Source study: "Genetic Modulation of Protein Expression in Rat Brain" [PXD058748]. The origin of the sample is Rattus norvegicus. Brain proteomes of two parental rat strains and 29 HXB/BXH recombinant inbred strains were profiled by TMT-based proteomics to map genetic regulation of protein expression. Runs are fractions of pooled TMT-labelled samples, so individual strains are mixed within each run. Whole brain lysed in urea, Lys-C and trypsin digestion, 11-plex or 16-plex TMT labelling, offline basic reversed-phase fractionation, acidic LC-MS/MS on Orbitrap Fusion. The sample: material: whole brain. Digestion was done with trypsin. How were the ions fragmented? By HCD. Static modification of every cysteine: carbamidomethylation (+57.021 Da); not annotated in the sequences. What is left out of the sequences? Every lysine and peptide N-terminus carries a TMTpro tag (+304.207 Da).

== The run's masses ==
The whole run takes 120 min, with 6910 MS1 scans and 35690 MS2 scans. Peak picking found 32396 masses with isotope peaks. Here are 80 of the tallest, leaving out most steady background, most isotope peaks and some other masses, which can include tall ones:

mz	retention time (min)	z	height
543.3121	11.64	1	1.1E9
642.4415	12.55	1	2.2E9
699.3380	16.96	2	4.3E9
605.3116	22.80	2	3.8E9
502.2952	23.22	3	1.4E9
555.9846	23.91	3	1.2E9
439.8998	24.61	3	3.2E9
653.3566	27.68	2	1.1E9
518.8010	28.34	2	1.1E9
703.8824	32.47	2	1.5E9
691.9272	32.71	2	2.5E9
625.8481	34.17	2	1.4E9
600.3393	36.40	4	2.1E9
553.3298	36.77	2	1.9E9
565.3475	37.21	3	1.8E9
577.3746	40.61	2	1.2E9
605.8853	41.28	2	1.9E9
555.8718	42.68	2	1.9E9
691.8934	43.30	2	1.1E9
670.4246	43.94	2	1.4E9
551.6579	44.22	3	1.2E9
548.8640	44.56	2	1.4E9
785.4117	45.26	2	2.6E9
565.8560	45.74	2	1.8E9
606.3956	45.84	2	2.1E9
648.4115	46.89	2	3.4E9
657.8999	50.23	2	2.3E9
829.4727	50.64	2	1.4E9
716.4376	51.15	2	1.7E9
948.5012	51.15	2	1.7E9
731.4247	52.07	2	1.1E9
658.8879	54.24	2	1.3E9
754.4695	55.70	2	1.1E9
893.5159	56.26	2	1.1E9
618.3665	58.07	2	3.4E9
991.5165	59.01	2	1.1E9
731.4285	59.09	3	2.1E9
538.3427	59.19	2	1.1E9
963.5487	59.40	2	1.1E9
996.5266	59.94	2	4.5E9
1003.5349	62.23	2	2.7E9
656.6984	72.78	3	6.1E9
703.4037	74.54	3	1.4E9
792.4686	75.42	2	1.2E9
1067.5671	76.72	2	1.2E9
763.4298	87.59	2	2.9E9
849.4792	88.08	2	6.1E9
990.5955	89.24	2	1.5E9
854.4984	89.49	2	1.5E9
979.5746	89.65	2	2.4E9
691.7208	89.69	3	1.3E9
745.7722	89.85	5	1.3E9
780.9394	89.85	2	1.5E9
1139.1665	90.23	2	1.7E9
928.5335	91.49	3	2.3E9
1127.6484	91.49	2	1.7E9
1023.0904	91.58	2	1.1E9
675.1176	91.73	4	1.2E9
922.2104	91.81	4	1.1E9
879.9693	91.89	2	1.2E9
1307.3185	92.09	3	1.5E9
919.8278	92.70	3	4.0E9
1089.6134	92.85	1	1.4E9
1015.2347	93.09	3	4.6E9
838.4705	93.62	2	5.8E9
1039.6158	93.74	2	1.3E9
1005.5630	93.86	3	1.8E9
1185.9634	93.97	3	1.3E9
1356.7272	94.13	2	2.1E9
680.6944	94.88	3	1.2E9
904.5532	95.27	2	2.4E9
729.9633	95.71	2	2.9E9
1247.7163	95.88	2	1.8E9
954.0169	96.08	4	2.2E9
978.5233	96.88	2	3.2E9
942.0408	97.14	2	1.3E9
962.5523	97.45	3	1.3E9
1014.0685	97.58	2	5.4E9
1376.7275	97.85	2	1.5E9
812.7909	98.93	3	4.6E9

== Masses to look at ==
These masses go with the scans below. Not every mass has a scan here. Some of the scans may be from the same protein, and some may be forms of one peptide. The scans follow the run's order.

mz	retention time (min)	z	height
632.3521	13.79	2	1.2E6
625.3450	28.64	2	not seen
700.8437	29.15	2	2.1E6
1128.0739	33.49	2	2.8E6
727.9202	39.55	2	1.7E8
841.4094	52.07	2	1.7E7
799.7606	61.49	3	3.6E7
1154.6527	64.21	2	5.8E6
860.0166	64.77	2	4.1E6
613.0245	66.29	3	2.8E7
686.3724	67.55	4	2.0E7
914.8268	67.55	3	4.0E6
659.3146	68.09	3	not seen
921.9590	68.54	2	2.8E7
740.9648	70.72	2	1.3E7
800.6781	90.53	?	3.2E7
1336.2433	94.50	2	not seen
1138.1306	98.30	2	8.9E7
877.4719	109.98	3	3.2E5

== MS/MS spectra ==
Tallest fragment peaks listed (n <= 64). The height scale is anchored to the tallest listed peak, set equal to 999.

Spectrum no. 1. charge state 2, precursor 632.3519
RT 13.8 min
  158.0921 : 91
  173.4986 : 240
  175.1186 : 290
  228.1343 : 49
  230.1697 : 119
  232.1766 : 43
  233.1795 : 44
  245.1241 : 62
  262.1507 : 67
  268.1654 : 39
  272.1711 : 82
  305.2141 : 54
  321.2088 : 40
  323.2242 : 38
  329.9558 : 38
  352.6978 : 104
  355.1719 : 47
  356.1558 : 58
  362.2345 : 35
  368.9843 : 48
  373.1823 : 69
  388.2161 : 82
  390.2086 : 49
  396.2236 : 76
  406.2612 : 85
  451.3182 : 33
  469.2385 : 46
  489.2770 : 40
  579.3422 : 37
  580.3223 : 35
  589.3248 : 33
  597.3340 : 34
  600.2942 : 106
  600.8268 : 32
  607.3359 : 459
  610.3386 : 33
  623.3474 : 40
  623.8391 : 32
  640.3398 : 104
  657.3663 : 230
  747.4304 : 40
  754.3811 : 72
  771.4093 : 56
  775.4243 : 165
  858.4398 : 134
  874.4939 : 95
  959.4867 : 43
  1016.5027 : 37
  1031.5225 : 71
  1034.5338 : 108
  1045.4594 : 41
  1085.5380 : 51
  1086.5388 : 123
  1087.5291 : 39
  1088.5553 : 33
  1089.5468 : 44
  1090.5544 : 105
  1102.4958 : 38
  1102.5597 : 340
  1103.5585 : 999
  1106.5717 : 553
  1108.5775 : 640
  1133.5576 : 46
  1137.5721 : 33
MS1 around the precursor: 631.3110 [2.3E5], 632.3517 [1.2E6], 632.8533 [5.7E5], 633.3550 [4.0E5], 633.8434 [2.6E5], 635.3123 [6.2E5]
Best match: TSNPAVQSR, 0.99
Protein: Myocardin related transcription factor B (Mrtfb, A0A8I6GJE3)
Labelled peaks: 158.0921 -> y1-NH3, 175.1186 -> y1, 245.1241 -> y2-NH3, 262.1507 -> y2, 268.1654 -> internal-PAV, 305.2141 -> whole tag, 373.1823 -> y3-NH3, 390.2086 -> y3, 396.2236 -> internal-PAVQ, 406.2612 -> b1, 489.2770 -> y4, 579.3422 -> a3, 589.3248 -> b3-H2O, 607.3359 -> b3, 623.3474 -> p-H2O²⁺, 623.8391 -> p-NH3²⁺, 640.3398 -> y6-NH3, 657.3663 -> y6, 747.4304 -> a5, 754.3811 -> y7-NH3, 771.4093 -> y7, 775.4243 -> b5, 858.4398 -> y8, 874.4939 -> b6

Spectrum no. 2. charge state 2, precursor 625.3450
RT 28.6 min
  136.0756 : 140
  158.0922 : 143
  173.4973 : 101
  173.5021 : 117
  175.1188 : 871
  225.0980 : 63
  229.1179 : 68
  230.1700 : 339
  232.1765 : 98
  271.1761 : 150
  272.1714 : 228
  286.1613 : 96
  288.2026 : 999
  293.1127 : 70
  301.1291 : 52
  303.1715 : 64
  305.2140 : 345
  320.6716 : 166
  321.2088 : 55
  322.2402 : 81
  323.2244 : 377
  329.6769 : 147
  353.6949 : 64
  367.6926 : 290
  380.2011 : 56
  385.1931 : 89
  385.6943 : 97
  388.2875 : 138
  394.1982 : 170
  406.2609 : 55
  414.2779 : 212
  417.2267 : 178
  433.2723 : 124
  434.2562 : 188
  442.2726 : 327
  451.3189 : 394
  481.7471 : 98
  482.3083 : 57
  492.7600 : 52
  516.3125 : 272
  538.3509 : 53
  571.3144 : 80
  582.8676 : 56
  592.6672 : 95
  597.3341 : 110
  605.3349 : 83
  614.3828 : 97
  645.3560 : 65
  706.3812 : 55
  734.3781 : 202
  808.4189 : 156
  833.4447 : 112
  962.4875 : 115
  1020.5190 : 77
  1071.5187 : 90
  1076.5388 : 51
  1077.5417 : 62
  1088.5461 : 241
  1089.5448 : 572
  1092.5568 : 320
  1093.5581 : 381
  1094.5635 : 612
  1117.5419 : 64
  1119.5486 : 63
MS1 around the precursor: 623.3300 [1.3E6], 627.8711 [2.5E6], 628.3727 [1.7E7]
Best match: HYEVEIR, 0.98
Protein: Very-long-chain enoyl-CoA reductase (Tecr, Q64232)
Labelled peaks: 136.0756 -> Imm-Y, 158.0922 -> y1-NH3, 175.1188 -> y1, 271.1761 -> y2-NH3, 288.2026 -> y2, 305.2140 -> whole tag, 414.2779 -> a1, 417.2267 -> b4²⁺, 442.2726 -> b1, 481.7471 -> b5²⁺, 516.3125 -> y4, 605.3349 -> b2, 645.3560 -> y5, 706.3812 -> a3, 734.3781 -> b3, 808.4189 -> y6, 833.4447 -> b4, 962.4875 -> b5

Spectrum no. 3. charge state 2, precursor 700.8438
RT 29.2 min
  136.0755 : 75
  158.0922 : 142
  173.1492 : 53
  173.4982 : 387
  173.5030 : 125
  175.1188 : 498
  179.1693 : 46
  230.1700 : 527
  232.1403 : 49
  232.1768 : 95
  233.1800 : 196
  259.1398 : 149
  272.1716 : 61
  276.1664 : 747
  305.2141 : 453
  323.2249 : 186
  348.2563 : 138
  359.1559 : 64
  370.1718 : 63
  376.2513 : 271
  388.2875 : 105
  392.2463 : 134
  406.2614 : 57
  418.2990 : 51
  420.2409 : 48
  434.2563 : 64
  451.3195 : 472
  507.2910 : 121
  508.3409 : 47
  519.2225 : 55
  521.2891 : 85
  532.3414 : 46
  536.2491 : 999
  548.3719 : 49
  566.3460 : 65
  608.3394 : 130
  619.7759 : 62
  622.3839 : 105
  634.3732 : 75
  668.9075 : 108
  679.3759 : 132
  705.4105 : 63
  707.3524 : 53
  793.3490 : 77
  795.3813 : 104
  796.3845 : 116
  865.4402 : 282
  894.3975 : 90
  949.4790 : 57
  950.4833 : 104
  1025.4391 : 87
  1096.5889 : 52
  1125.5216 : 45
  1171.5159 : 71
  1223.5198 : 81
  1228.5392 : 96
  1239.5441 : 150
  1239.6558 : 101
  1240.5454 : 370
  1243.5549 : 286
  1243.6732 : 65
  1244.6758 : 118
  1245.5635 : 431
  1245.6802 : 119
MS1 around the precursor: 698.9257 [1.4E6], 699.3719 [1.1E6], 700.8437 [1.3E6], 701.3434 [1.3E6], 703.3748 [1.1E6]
Best match: AMTAADMETR, 0.99
Protein: Calpain-5 (Capn5, Q8R4C0)
Labelled peaks: 158.0922 -> y1-NH3, 175.1188 -> y1, 259.1398 -> y2-NH3, 276.1664 -> y2, 305.2141 -> whole tag, 348.2563 -> a1, 359.1559 -> internal-TAAD, 376.2513 -> b1, 507.2910 -> b2, 519.2225 -> y4-NH3, 536.2491 -> y4, 608.3394 -> b3, 679.3759 -> b4, 793.3490 -> y7, 865.4402 -> b6, 894.3975 -> y8, 1025.4391 -> y9, 1125.5216 -> b8

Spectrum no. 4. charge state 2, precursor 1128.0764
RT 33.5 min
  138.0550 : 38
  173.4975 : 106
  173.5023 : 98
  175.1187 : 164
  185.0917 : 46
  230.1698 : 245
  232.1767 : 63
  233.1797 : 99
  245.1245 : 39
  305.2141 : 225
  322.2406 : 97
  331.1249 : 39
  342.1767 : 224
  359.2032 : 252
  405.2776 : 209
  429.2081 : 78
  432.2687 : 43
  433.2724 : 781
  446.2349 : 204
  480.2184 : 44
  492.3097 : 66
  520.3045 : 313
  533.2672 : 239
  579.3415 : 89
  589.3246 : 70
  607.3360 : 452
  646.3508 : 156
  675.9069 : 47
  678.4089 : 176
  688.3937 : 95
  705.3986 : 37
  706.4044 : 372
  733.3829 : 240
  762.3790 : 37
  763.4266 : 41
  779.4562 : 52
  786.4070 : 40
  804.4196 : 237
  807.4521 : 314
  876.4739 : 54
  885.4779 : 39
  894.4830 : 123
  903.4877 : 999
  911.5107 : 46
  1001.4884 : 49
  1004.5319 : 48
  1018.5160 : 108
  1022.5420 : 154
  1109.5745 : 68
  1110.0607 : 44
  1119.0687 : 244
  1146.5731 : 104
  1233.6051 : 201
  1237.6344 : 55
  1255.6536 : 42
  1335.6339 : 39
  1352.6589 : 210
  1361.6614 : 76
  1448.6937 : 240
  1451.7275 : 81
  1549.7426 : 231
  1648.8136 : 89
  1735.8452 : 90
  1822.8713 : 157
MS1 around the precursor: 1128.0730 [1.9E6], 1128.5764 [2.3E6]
Best match: QSSVTSQSQDVASLSSPSR, 0.99
Protein: Isoform WB of Plasma membrane calcium-transporting ATPase 2 (Atp2b2, P11506-1)
Labelled peaks: 175.1187 -> y1, 185.0917 -> internal-SP, 245.1245 -> y2-NH3, 305.2141 -> whole tag, 331.1249 -> internal-SQD, 342.1767 -> y3-NH3, 359.2032 -> y3, 405.2776 -> a1, 429.2081 -> y4-NH3, 433.2724 -> b1, 446.2349 -> y4, 492.3097 -> a2, 520.3045 -> b2, 533.2672 -> y5, 579.3415 -> a3, 589.3246 -> b3-H2O, 607.3360 -> b3, 646.3508 -> y6, 678.4089 -> a4, 688.3937 -> b4-H2O, 706.4044 -> b4, 733.3829 -> y7, 779.4562 -> a5, 786.4070 -> y8-H2O, 804.4196 -> y8, 807.4521 -> b5, 876.4739 -> b6-H2O, 885.4779 -> y9-H2O, 894.4830 -> b6, 903.4877 -> y9, 1001.4884 -> y10-NH3, 1004.5319 -> b7-H2O, 1018.5160 -> y10, 1022.5420 -> b7, 1109.5745 -> b8, 1119.0687 -> p-H2O²⁺, 1146.5731 -> y11, 1233.6051 -> y12, 1237.6344 -> b9, 1335.6339 -> b10-NH3, 1352.6589 -> b10, 1361.6614 -> y13, 1448.6937 -> y14, 1451.7275 -> b11, 1549.7426 -> y15, 1648.8136 -> y16, 1735.8452 -> y17, 1822.8713 -> y18

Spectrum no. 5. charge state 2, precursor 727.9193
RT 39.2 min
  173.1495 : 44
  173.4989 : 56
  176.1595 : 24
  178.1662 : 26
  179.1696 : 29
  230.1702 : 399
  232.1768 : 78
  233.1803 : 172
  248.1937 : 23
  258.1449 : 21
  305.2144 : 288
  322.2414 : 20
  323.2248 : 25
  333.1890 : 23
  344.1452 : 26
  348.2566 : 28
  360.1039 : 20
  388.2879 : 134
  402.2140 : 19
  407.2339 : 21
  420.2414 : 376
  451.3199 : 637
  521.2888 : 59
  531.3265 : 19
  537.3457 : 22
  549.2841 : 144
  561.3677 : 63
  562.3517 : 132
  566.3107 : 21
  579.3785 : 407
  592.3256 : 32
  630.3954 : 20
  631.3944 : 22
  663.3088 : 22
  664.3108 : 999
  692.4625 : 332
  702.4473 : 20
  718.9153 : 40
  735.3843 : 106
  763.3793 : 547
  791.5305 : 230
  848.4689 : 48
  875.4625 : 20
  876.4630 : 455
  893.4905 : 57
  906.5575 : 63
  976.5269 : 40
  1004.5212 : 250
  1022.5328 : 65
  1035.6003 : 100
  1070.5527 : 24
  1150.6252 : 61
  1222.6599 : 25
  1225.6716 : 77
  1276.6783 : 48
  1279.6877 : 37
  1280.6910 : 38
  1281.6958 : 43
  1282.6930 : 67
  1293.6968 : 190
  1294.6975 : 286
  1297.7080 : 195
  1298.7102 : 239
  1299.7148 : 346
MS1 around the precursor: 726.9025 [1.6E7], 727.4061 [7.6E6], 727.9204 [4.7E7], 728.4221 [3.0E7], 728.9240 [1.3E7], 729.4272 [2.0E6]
Best match: DEDVLQK, 0.99
Protein: Very-long-chain enoyl-CoA reductase (Tecr, Q64232)
Labelled peaks: 305.2144 -> whole tag, 344.1452 -> internal-EDV, 420.2414 -> b1, 451.3199 -> y1, 521.2888 -> a2, 549.2841 -> b2, 561.3677 -> y2-H2O, 562.3517 -> y2-NH3, 579.3785 -> y2, 664.3108 -> b3, 692.4625 -> y3, 718.9153 -> p-H2O²⁺, 735.3843 -> a4, 763.3793 -> b4, 791.5305 -> y4, 848.4689 -> a5, 876.4630 -> b5, 906.5575 -> y5, 976.5269 -> a6, 1004.5212 -> b6, 1035.6003 -> y6

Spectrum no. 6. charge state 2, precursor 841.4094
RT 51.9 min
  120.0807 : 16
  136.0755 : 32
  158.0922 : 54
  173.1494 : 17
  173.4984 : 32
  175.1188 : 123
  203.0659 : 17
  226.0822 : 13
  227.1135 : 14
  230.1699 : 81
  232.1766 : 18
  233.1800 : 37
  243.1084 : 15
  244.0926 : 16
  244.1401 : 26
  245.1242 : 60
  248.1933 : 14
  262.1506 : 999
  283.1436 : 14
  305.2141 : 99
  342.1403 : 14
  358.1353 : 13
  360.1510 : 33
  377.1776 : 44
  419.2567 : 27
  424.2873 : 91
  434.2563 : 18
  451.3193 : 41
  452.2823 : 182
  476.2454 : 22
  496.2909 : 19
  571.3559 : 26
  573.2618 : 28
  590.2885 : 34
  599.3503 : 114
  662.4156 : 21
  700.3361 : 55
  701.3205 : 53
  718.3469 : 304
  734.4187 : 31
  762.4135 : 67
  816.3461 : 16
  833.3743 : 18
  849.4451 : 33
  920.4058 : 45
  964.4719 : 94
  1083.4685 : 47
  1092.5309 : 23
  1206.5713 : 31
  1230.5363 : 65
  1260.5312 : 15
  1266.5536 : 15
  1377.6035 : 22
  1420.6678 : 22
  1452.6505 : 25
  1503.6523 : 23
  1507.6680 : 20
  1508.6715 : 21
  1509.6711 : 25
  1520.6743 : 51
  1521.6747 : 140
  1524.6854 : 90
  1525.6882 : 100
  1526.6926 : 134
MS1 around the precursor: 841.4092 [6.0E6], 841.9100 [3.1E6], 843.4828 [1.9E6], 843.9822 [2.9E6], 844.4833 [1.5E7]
Best match: FFYSDQNVDSR, 0.99
Protein: Talin 2 (Tln2, D3ZA84)
Labelled peaks: 120.0807 -> Imm-F, 136.0755 -> Imm-Y, 158.0922 -> y1-NH3, 175.1188 -> y1, 203.0659 -> internal-SD, 243.1084 -> internal-QN, 244.0926 -> internal-DQ, 244.1401 -> y2-H2O, 245.1242 -> y2-NH3, 262.1506 -> y2, 305.2141 -> whole tag, 358.1353 -> internal-DQN, 360.1510 -> y3-NH3, 377.1776 -> y3, 424.2873 -> a1, 452.2823 -> b1, 476.2454 -> y4, 571.3559 -> a2, 573.2618 -> y5-NH3, 590.2885 -> y5, 599.3503 -> b2, 700.3361 -> y6-H2O, 701.3205 -> y6-NH3, 718.3469 -> y6, 734.4187 -> a3, 762.4135 -> b3, 816.3461 -> y7-NH3, 833.3743 -> y7, 849.4451 -> b4, 920.4058 -> y8, 964.4719 -> b5, 1083.4685 -> y9, 1092.5309 -> b6, 1206.5713 -> b7, 1230.5363 -> y10, 1420.6678 -> b9

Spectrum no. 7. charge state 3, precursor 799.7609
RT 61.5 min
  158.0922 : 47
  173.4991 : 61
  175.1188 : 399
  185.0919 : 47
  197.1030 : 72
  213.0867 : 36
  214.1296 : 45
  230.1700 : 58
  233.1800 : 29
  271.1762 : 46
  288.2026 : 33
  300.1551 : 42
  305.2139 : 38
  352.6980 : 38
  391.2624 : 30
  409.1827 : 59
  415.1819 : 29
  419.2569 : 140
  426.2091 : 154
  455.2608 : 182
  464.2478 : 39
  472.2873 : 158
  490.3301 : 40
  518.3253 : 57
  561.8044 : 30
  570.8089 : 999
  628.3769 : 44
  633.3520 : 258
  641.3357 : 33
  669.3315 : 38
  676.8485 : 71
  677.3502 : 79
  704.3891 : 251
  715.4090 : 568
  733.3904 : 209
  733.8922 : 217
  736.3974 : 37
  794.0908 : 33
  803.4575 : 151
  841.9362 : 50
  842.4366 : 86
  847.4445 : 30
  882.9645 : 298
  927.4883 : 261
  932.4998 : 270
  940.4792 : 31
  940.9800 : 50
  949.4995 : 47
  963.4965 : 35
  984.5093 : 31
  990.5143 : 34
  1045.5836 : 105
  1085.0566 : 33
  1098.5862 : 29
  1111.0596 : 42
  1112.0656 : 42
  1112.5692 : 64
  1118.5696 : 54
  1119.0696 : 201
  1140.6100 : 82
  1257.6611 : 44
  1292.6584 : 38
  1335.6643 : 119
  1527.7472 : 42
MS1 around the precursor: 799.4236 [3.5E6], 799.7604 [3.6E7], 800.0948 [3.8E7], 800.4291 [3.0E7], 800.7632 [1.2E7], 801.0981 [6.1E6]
Best match: NVDAVEIPDGRPDSGVPSLR, 0.99
Protein: Immunity-related GTPase Q (Irgq, A0ABK0M2S5)
Labelled peaks: 158.0922 -> y1-NH3, 175.1188 -> y1, 185.0919 -> internal-PS, 213.0867 -> internal-PD, 214.1296 -> internal-GR, 271.1762 -> y2-NH3, 288.2026 -> y2, 300.1551 -> internal-AVE, 305.2139 -> whole tag, 391.2624 -> a1, 415.1819 -> internal-DAVE, 419.2569 -> b1, 426.2091 -> internal-PDGR, 455.2608 -> y4-NH3, 464.2478 -> y9²⁺, 472.2873 -> y4, 490.3301 -> a2, 518.3253 -> b2, 561.8044 -> y11-H2O²⁺, 570.8089 -> y11²⁺, 628.3769 -> y6, 633.3520 -> b3, 676.8485 -> y13²⁺, 677.3502 -> y13²⁺ 13C, 704.3891 -> b4, 715.4090 -> y7, 733.3904 -> y14²⁺, 733.8922 -> y14²⁺ 13C, 794.0908 -> p-NH3³⁺, 803.4575 -> b5, 841.9362 -> b13²⁺, 842.4366 -> b13²⁺ 13C, 847.4445 -> y16²⁺, 882.9645 -> y17²⁺, 927.4883 -> y9, 932.4998 -> b6, 940.4792 -> y18²⁺, 940.9800 -> y18²⁺ 13C, 963.4965 -> b16²⁺, 1045.5836 -> b7, 1140.6100 -> y11, 1257.6611 -> b9, 1335.6643 -> y13-NH3

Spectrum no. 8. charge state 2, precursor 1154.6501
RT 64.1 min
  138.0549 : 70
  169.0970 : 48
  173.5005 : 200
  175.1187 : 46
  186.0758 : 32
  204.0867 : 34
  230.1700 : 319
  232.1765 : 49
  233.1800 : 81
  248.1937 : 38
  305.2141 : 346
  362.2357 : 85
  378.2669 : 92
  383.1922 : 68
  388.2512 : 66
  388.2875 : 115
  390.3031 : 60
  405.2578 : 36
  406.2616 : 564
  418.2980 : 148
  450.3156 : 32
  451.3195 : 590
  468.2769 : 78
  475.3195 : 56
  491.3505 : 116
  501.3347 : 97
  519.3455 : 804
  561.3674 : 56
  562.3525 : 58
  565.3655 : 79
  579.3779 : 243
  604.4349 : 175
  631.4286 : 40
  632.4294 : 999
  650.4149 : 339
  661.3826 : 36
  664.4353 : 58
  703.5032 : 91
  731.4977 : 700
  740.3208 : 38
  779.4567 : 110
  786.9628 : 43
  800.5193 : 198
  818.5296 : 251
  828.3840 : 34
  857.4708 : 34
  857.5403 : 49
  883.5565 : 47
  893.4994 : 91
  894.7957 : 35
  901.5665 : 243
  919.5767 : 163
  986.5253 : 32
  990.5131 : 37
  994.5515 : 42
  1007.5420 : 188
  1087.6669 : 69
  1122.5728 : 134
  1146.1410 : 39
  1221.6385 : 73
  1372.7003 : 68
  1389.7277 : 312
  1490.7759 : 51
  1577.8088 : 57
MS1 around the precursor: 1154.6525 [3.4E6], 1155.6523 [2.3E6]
Best match: TLLVSTPAVDNNEAQK, 0.99
Protein: RNA binding motif protein 26 (Rbm26, D3ZRC3)
Labelled peaks: 169.0970 -> internal-PA, 305.2141 -> whole tag, 378.2669 -> a1, 383.1922 -> internal-PAVD, 406.2616 -> b1, 451.3195 -> y1, 491.3505 -> a2, 501.3347 -> b2-H2O, 519.3455 -> b2, 561.3674 -> y2-H2O, 562.3525 -> y2-NH3, 579.3779 -> y2, 604.4349 -> a3, 632.4294 -> b3, 650.4149 -> y3, 703.5032 -> a4, 731.4977 -> b4, 779.4567 -> y4, 800.5193 -> b5-H2O, 818.5296 -> b5, 893.4994 -> y5, 901.5665 -> b6-H2O, 919.5767 -> b6, 990.5131 -> y6-NH3, 1007.5420 -> y6, 1087.6669 -> b8, 1122.5728 -> y7, 1146.1410 -> p-NH3²⁺, 1221.6385 -> y8, 1372.7003 -> y10-NH3, 1389.7277 -> y10, 1490.7759 -> y11, 1577.8088 -> y12

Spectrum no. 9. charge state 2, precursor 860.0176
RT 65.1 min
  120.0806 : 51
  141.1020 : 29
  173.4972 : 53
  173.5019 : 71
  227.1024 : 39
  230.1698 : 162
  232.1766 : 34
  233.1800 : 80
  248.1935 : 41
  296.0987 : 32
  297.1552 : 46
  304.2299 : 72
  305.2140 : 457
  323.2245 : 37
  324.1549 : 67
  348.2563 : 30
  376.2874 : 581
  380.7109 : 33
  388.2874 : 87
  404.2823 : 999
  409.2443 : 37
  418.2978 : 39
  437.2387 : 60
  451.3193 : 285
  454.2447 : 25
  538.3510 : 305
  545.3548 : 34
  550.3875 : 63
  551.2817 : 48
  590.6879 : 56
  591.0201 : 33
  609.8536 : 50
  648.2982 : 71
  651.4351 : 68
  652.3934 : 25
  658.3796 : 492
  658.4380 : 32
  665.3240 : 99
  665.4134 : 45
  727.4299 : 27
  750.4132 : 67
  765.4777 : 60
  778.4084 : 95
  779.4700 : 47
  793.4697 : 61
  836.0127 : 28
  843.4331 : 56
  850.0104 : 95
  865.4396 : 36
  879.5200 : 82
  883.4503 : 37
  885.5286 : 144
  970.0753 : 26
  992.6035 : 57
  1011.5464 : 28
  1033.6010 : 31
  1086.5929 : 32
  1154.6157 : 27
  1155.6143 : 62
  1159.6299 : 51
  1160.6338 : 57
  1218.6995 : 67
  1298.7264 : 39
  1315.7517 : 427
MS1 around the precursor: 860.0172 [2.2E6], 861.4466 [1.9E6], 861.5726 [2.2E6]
Best match: VPPELNNISK, 0.99
Protein: RNA binding motif protein 26 (Rbm26, D3ZRC3)
Labelled peaks: 227.1024 -> internal-PE, 305.2140 -> whole tag, 324.1549 -> internal-PPE, 376.2874 -> a1, 404.2823 -> b1, 437.2387 -> internal-PPEL, 451.3193 -> y1, 538.3510 -> y2, 551.2817 -> internal-PPELN, 609.8536 -> y8²⁺, 651.4351 -> y3, 658.3796 -> y9²⁺, 665.3240 -> internal-PPELNN, 727.4299 -> b4, 765.4777 -> y4, 879.5200 -> y5, 992.6035 -> y6, 1218.6995 -> y8, 1298.7264 -> y9-NH3, 1315.7517 -> y9

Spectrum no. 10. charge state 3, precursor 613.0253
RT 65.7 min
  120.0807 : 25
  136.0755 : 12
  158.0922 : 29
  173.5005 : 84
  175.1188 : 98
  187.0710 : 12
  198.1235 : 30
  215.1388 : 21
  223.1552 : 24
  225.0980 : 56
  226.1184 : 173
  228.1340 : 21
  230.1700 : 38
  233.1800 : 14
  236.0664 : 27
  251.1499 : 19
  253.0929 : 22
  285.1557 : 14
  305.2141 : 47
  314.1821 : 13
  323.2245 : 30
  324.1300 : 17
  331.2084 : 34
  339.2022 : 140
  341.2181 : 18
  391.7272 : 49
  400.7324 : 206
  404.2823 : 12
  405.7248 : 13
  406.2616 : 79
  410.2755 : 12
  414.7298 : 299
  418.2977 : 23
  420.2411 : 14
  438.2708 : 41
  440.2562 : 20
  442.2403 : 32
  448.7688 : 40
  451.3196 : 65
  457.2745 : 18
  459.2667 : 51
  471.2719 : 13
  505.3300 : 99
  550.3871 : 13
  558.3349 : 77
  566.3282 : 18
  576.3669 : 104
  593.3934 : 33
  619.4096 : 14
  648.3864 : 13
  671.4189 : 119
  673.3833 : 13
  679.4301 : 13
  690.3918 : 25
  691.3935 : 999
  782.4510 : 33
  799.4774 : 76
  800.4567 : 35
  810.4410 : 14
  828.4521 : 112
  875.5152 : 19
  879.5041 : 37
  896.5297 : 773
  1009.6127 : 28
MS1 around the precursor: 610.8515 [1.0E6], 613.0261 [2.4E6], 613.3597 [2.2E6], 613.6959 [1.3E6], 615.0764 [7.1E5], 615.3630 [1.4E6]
Best match: TVADHIPQLVQGVR, 0.99
Protein: Talin 2 (Tln2, D3ZA84)
Labelled peaks: 158.0922 -> y1-NH3, 175.1188 -> y1, 187.0710 -> internal-AD, 198.1235 -> internal-PQ-CO, 223.1552 -> internal-HI-CO, 225.0980 -> internal-DH-CO, 226.1184 -> internal-PQ, 228.1340 -> internal-VQ, 251.1499 -> internal-HI, 253.0929 -> internal-DH, 285.1557 -> internal-VQG, 305.2141 -> whole tag, 314.1821 -> y3-NH3, 324.1300 -> internal-ADH, 331.2084 -> y3, 339.2022 -> internal-IPQ, 341.2181 -> internal-QLV, 391.7272 -> y7-NH3²⁺, 405.7248 -> b5-H2O²⁺, 406.2616 -> b1, 414.7298 -> b5²⁺, 438.2708 -> internal-PQLV, 440.2562 -> y8-NH3²⁺, 442.2403 -> y4-NH3, 448.7688 -> y8²⁺, 459.2667 -> y4, 471.2719 -> b6²⁺, 505.3300 -> b2, 558.3349 -> y5, 566.3282 -> internal-PQLVQ, 576.3669 -> b3, 671.4189 -> y6, 673.3833 -> b4-H2O, 691.3935 -> b4, 799.4774 -> y7, 800.4567 -> a5, 810.4410 -> b5-H2O, 828.4521 -> b5, 879.5041 -> y8-NH3, 896.5297 -> y8, 1009.6127 -> y9

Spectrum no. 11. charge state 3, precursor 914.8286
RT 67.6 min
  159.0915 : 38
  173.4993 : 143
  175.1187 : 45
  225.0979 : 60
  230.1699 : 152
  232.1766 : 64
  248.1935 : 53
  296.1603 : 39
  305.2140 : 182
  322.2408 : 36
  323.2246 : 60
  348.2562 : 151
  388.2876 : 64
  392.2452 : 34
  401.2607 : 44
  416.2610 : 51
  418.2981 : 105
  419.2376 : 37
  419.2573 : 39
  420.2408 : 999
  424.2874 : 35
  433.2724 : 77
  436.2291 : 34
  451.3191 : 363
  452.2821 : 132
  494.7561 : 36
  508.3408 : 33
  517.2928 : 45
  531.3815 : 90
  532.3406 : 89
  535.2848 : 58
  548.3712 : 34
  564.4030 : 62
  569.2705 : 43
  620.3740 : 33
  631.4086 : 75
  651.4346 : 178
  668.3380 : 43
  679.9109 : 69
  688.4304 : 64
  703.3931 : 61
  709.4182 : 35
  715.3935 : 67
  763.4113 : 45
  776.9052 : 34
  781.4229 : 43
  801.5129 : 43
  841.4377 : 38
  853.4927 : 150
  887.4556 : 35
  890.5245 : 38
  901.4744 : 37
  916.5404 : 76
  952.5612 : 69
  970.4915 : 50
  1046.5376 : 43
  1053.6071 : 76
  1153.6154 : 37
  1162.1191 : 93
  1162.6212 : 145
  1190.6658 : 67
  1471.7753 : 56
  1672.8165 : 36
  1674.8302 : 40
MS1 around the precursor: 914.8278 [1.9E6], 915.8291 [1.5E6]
Best match: DPPTWSVLAGHSHTVSDSIK, 0.99
Protein: Talin 2 (Tln2, D3ZA84)
Labelled peaks: 159.0915 -> Imm-W, 225.0979 -> internal-HS, 296.1603 -> internal-PPT, 305.2140 -> whole tag, 392.2452 -> a1, 420.2408 -> b1, 451.3191 -> y1, 517.2928 -> b2, 564.4030 -> y2, 569.2705 -> internal-PPTWS, 651.4346 -> y3, 668.3380 -> internal-PPTWSV, 715.3935 -> b4, 776.9052 -> b12²⁺, 853.4927 -> y5, 901.4744 -> b5, 952.5612 -> y6, 970.4915 -> b6-H2O, 1053.6071 -> y7, 1153.6154 -> y19-NH3²⁺, 1162.1191 -> y19²⁺, 1162.6212 -> y19²⁺ 13C, 1190.6658 -> y8, 1471.7753 -> y11

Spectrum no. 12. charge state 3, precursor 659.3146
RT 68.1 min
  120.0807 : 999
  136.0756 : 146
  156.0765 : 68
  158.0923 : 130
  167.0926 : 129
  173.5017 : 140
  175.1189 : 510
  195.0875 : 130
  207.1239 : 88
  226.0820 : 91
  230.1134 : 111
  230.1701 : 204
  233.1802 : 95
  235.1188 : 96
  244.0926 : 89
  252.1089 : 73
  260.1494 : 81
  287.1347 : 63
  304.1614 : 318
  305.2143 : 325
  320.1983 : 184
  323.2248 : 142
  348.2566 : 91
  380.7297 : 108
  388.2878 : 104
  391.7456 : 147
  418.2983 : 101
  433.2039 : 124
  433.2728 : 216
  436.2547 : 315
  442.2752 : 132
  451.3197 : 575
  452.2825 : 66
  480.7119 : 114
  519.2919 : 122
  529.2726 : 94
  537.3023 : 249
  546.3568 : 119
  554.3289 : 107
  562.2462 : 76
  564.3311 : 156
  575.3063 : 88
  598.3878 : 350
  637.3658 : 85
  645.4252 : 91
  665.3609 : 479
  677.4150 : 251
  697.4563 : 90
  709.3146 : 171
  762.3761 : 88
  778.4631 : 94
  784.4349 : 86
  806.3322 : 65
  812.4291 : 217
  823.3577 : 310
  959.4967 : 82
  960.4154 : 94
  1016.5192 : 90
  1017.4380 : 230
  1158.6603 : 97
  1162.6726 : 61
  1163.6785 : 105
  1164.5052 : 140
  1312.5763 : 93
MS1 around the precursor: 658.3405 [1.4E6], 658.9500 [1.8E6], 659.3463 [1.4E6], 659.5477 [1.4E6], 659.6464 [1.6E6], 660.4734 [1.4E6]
Best match: MTQFFGHNFEEER, 0.99
Protein: DmX-like protein 1 (Dmxl1, A0A8I5ZU67)
Labelled peaks: 120.0807 -> Imm-F, 158.0923 -> y1-NH3, 167.0926 -> internal-GH-CO, 175.1189 -> y1, 195.0875 -> internal-GH, 230.1134 -> internal-TQ, 252.1089 -> internal-HN, 287.1347 -> y2-NH3, 304.1614 -> y2, 305.2143 -> whole tag, 433.2039 -> y3, 436.2547 -> b1, 480.7119 -> y7²⁺, 519.2919 -> b2-H2O, 537.3023 -> b2, 562.2462 -> y4, 637.3658 -> a3, 665.3609 -> b3, 709.3146 -> y5, 784.4349 -> a4, 806.3322 -> y6-NH3, 812.4291 -> b4, 823.3577 -> y6, 959.4967 -> b5, 960.4154 -> y7, 1016.5192 -> b6, 1017.4380 -> y8, 1164.5052 -> y9

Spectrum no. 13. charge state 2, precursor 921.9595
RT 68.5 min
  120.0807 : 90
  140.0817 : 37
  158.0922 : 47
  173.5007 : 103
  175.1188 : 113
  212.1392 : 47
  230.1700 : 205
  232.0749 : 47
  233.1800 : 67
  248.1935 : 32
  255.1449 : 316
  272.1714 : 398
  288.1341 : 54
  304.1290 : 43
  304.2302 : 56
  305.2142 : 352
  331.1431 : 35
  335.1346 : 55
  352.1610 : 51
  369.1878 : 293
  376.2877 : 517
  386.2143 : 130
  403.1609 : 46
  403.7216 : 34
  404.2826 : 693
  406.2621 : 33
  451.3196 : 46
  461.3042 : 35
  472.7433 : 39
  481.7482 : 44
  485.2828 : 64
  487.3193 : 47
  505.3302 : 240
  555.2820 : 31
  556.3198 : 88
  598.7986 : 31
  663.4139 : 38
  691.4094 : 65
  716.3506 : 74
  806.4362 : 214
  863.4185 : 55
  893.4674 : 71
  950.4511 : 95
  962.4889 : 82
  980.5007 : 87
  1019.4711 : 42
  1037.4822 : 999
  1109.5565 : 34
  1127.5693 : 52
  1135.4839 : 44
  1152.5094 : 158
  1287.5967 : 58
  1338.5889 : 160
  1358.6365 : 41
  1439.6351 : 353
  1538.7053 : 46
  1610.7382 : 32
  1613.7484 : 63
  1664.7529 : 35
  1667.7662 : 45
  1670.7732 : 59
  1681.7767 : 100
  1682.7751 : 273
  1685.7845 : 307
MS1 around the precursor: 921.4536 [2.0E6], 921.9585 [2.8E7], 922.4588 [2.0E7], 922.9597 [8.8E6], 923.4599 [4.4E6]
Best match: VTWDSSFCAVNPR, 0.99
Protein: Coronin (Coro1c, A6J220)
Labelled peaks: 120.0807 -> Imm-F, 158.0922 -> y1-NH3, 175.1188 -> y1, 232.0749 -> internal-CA, 255.1449 -> y2-NH3, 272.1714 -> y2, 288.1341 -> internal-TW, 305.2142 -> whole tag, 331.1431 -> internal-CAV, 369.1878 -> y3-NH3, 376.2877 -> a1, 386.2143 -> y3, 403.1609 -> internal-TWD, 404.2826 -> b1, 485.2828 -> y4, 487.3193 -> b2-H2O, 505.3302 -> b2, 556.3198 -> y5, 663.4139 -> a3, 691.4094 -> b3, 716.3506 -> y6, 806.4362 -> b4, 863.4185 -> y7, 893.4674 -> b5, 950.4511 -> y8, 962.4889 -> b6-H2O, 980.5007 -> b6, 1019.4711 -> y9-H2O, 1037.4822 -> y9, 1109.5565 -> b7-H2O, 1127.5693 -> b7, 1135.4839 -> y10-NH3, 1152.5094 -> y10, 1287.5967 -> b8, 1338.5889 -> y11, 1358.6365 -> b9, 1439.6351 -> y12

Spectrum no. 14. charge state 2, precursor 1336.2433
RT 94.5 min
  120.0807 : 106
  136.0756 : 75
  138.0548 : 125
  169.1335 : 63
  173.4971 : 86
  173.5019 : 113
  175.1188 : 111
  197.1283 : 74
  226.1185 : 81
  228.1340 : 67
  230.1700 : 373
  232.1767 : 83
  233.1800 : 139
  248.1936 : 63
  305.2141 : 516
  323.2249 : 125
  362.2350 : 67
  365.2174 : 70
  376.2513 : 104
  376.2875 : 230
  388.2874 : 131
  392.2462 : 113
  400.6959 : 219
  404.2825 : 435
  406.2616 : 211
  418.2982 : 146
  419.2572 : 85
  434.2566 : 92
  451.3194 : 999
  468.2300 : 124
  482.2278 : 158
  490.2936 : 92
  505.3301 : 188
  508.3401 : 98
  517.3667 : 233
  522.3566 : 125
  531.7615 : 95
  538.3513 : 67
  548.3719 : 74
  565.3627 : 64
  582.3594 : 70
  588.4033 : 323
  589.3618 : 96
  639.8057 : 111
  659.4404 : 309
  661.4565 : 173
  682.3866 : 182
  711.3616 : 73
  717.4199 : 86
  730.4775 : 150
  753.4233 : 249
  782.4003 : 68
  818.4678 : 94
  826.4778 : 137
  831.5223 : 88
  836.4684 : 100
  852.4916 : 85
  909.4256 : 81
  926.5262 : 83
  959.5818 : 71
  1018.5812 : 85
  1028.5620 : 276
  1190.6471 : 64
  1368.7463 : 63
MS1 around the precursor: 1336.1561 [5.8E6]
Best match: VIAAATQCALSTSQLVACAK, 0.99
Protein: Talin 2 (Tln2, D3ZA84)
Labelled peaks: 305.2141 -> whole tag, 376.2875 -> a1, 404.2825 -> b1, 451.3194 -> y1, 505.3301 -> y2-NH3, 517.3667 -> b2, 522.3566 -> y2, 588.4033 -> b3, 659.4404 -> b4, 682.3866 -> y3, 730.4775 -> b5, 753.4233 -> y4, 831.5223 -> b6, 852.4916 -> y5, 959.5818 -> b7, 1190.6471 -> b9, 1368.7463 -> y10

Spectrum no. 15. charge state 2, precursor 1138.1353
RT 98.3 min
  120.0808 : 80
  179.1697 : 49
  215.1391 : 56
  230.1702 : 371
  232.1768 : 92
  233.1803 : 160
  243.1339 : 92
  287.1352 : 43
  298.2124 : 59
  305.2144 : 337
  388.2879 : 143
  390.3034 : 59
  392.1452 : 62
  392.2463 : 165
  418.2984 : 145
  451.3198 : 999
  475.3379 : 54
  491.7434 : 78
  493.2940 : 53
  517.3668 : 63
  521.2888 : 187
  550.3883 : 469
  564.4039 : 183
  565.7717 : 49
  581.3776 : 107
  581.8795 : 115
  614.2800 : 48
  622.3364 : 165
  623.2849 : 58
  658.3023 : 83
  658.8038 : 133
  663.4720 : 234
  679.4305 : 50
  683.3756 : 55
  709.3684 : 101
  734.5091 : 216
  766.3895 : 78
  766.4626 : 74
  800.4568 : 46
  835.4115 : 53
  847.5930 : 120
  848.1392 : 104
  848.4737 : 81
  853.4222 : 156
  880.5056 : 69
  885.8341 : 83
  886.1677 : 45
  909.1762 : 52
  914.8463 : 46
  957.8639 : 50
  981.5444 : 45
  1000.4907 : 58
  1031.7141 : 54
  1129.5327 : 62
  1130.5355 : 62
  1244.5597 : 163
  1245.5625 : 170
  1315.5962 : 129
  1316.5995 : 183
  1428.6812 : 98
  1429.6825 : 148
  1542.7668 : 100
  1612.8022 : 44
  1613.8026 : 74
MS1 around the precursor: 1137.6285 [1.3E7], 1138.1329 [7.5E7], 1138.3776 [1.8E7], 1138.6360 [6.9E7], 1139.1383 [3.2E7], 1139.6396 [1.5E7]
Best match: SETSGSFEDALLAIVK, 0.99
Protein: Annexin A4 (Anxa4, P55260)
Labelled peaks: 120.0808 -> Imm-F, 298.2124 -> internal-ALL, 305.2144 -> whole tag, 392.1452 -> internal-FED, 392.2463 -> b1, 451.3198 -> y1, 493.2940 -> a2, 521.2888 -> b2, 550.3883 -> y2, 622.3364 -> b3, 663.4720 -> y3, 709.3684 -> b4, 734.5091 -> y4, 766.3895 -> b5, 835.4115 -> b6-H2O, 847.5930 -> y5, 853.4222 -> b6, 1000.4907 -> b7, 1031.7141 -> y7, 1129.5327 -> b8, 1130.5355 -> b8 13C, 1244.5597 -> b9, 1245.5625 -> b9 13C, 1315.5962 -> b10, 1316.5995 -> b10 13C, 1428.6812 -> b11, 1429.6825 -> b11 13C, 1612.8022 -> b13, 1613.8026 -> b13 13C

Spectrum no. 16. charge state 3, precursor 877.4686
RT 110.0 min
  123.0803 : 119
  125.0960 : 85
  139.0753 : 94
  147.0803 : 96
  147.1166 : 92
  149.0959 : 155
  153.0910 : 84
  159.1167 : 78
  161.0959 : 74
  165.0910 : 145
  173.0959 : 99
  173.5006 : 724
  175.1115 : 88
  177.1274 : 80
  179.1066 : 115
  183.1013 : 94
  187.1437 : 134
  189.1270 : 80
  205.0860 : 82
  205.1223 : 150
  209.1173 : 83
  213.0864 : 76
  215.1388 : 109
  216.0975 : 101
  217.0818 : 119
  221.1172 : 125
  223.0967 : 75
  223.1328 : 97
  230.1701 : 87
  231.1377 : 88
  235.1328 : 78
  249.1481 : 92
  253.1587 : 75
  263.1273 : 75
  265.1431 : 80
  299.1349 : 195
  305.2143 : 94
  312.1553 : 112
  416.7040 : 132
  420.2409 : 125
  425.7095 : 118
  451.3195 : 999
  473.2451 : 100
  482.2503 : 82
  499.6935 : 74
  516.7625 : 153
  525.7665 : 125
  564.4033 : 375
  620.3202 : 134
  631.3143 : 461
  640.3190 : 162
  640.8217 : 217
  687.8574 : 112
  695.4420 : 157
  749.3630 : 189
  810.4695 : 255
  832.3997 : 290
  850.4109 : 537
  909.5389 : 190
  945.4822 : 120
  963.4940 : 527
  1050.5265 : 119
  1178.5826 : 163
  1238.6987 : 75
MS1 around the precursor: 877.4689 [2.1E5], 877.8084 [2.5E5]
Best match: DAEETISQTIDTIVDMIK, 0.90
Protein: Collagen alpha-1(VI) chain (Col6a1, D3ZUL3)
Labelled peaks: 187.1437 -> internal-TI-CO, 215.1388 -> internal-TI, 216.0975 -> internal-SQ, 217.0818 -> internal-DT, 305.2143 -> whole tag, 420.2409 -> b1, 451.3195 -> y1, 564.4033 -> y2, 620.3202 -> b3, 695.4420 -> y3, 749.3630 -> b4, 810.4695 -> y4, 832.3997 -> b5-H2O, 850.4109 -> b5, 909.5389 -> y5, 945.4822 -> b6-H2O, 963.4940 -> b6, 1050.5265 -> b7, 1178.5826 -> b8, 1238.6987 -> y8

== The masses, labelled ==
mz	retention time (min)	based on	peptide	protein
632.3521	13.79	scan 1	TSNPAVQSR	Mrtfb
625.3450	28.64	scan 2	HYEVEIR	Tecr
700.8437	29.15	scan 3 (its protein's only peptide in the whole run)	AMTAADMETR	Capn5 (rests on one peptide)
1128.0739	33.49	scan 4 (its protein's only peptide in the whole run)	QSSVTSQSQDVASLSSPSR	Atp2b2 (rests on one peptide)
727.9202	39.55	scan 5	DEDVLQK	Tecr
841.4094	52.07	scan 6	FFYSDQNVDSR	Tln2
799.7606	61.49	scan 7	NVDAVEIPDGRPDSGVPSLR	Irgq
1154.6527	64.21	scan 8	TLLVSTPAVDNNEAQK	Rbm26
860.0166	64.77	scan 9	VPPELNNISK	Rbm26
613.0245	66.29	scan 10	TVADHIPQLVQGVR	Tln2
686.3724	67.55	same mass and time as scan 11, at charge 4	DPPTWSVLAGHSHTVSDSIK	Tln2
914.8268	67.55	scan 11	DPPTWSVLAGHSHTVSDSIK	Tln2
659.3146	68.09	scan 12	MTQFFGHNFEEER	Dmxl1
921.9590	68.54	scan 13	VTWDSSFCAVNPR	Coro1c
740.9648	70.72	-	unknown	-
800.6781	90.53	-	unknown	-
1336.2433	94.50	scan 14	VIAAATQCALSTSQLVACAK	Tln2
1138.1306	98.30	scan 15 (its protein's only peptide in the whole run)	SETSGSFEDALLAIVK	Anxa4 (rests on one peptide)
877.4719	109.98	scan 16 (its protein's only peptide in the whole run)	DAEETISQTIDTIVDMIK	Col6a1 (rests on one peptide)

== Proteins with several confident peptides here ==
- Scans 2 and 5: 2 peptides of Very-long-chain enoyl-CoA reductase (Tecr, Q64232). These scans cover residues 3-9 and 61-67 of its 308 residues.
- Scans 6, 10, 11 and 14: 4 peptides of Talin 2 (Tln2, D3ZA84). These scans cover residues 201-211, 707-726, 962-975 and 1630-1649 of its 2559 residues.
- Scans 8 and 9: 2 peptides of RNA binding motif protein 26 (Rbm26, D3ZRC3). These scans cover residues 549-558 and 720-735 of its 1017 residues.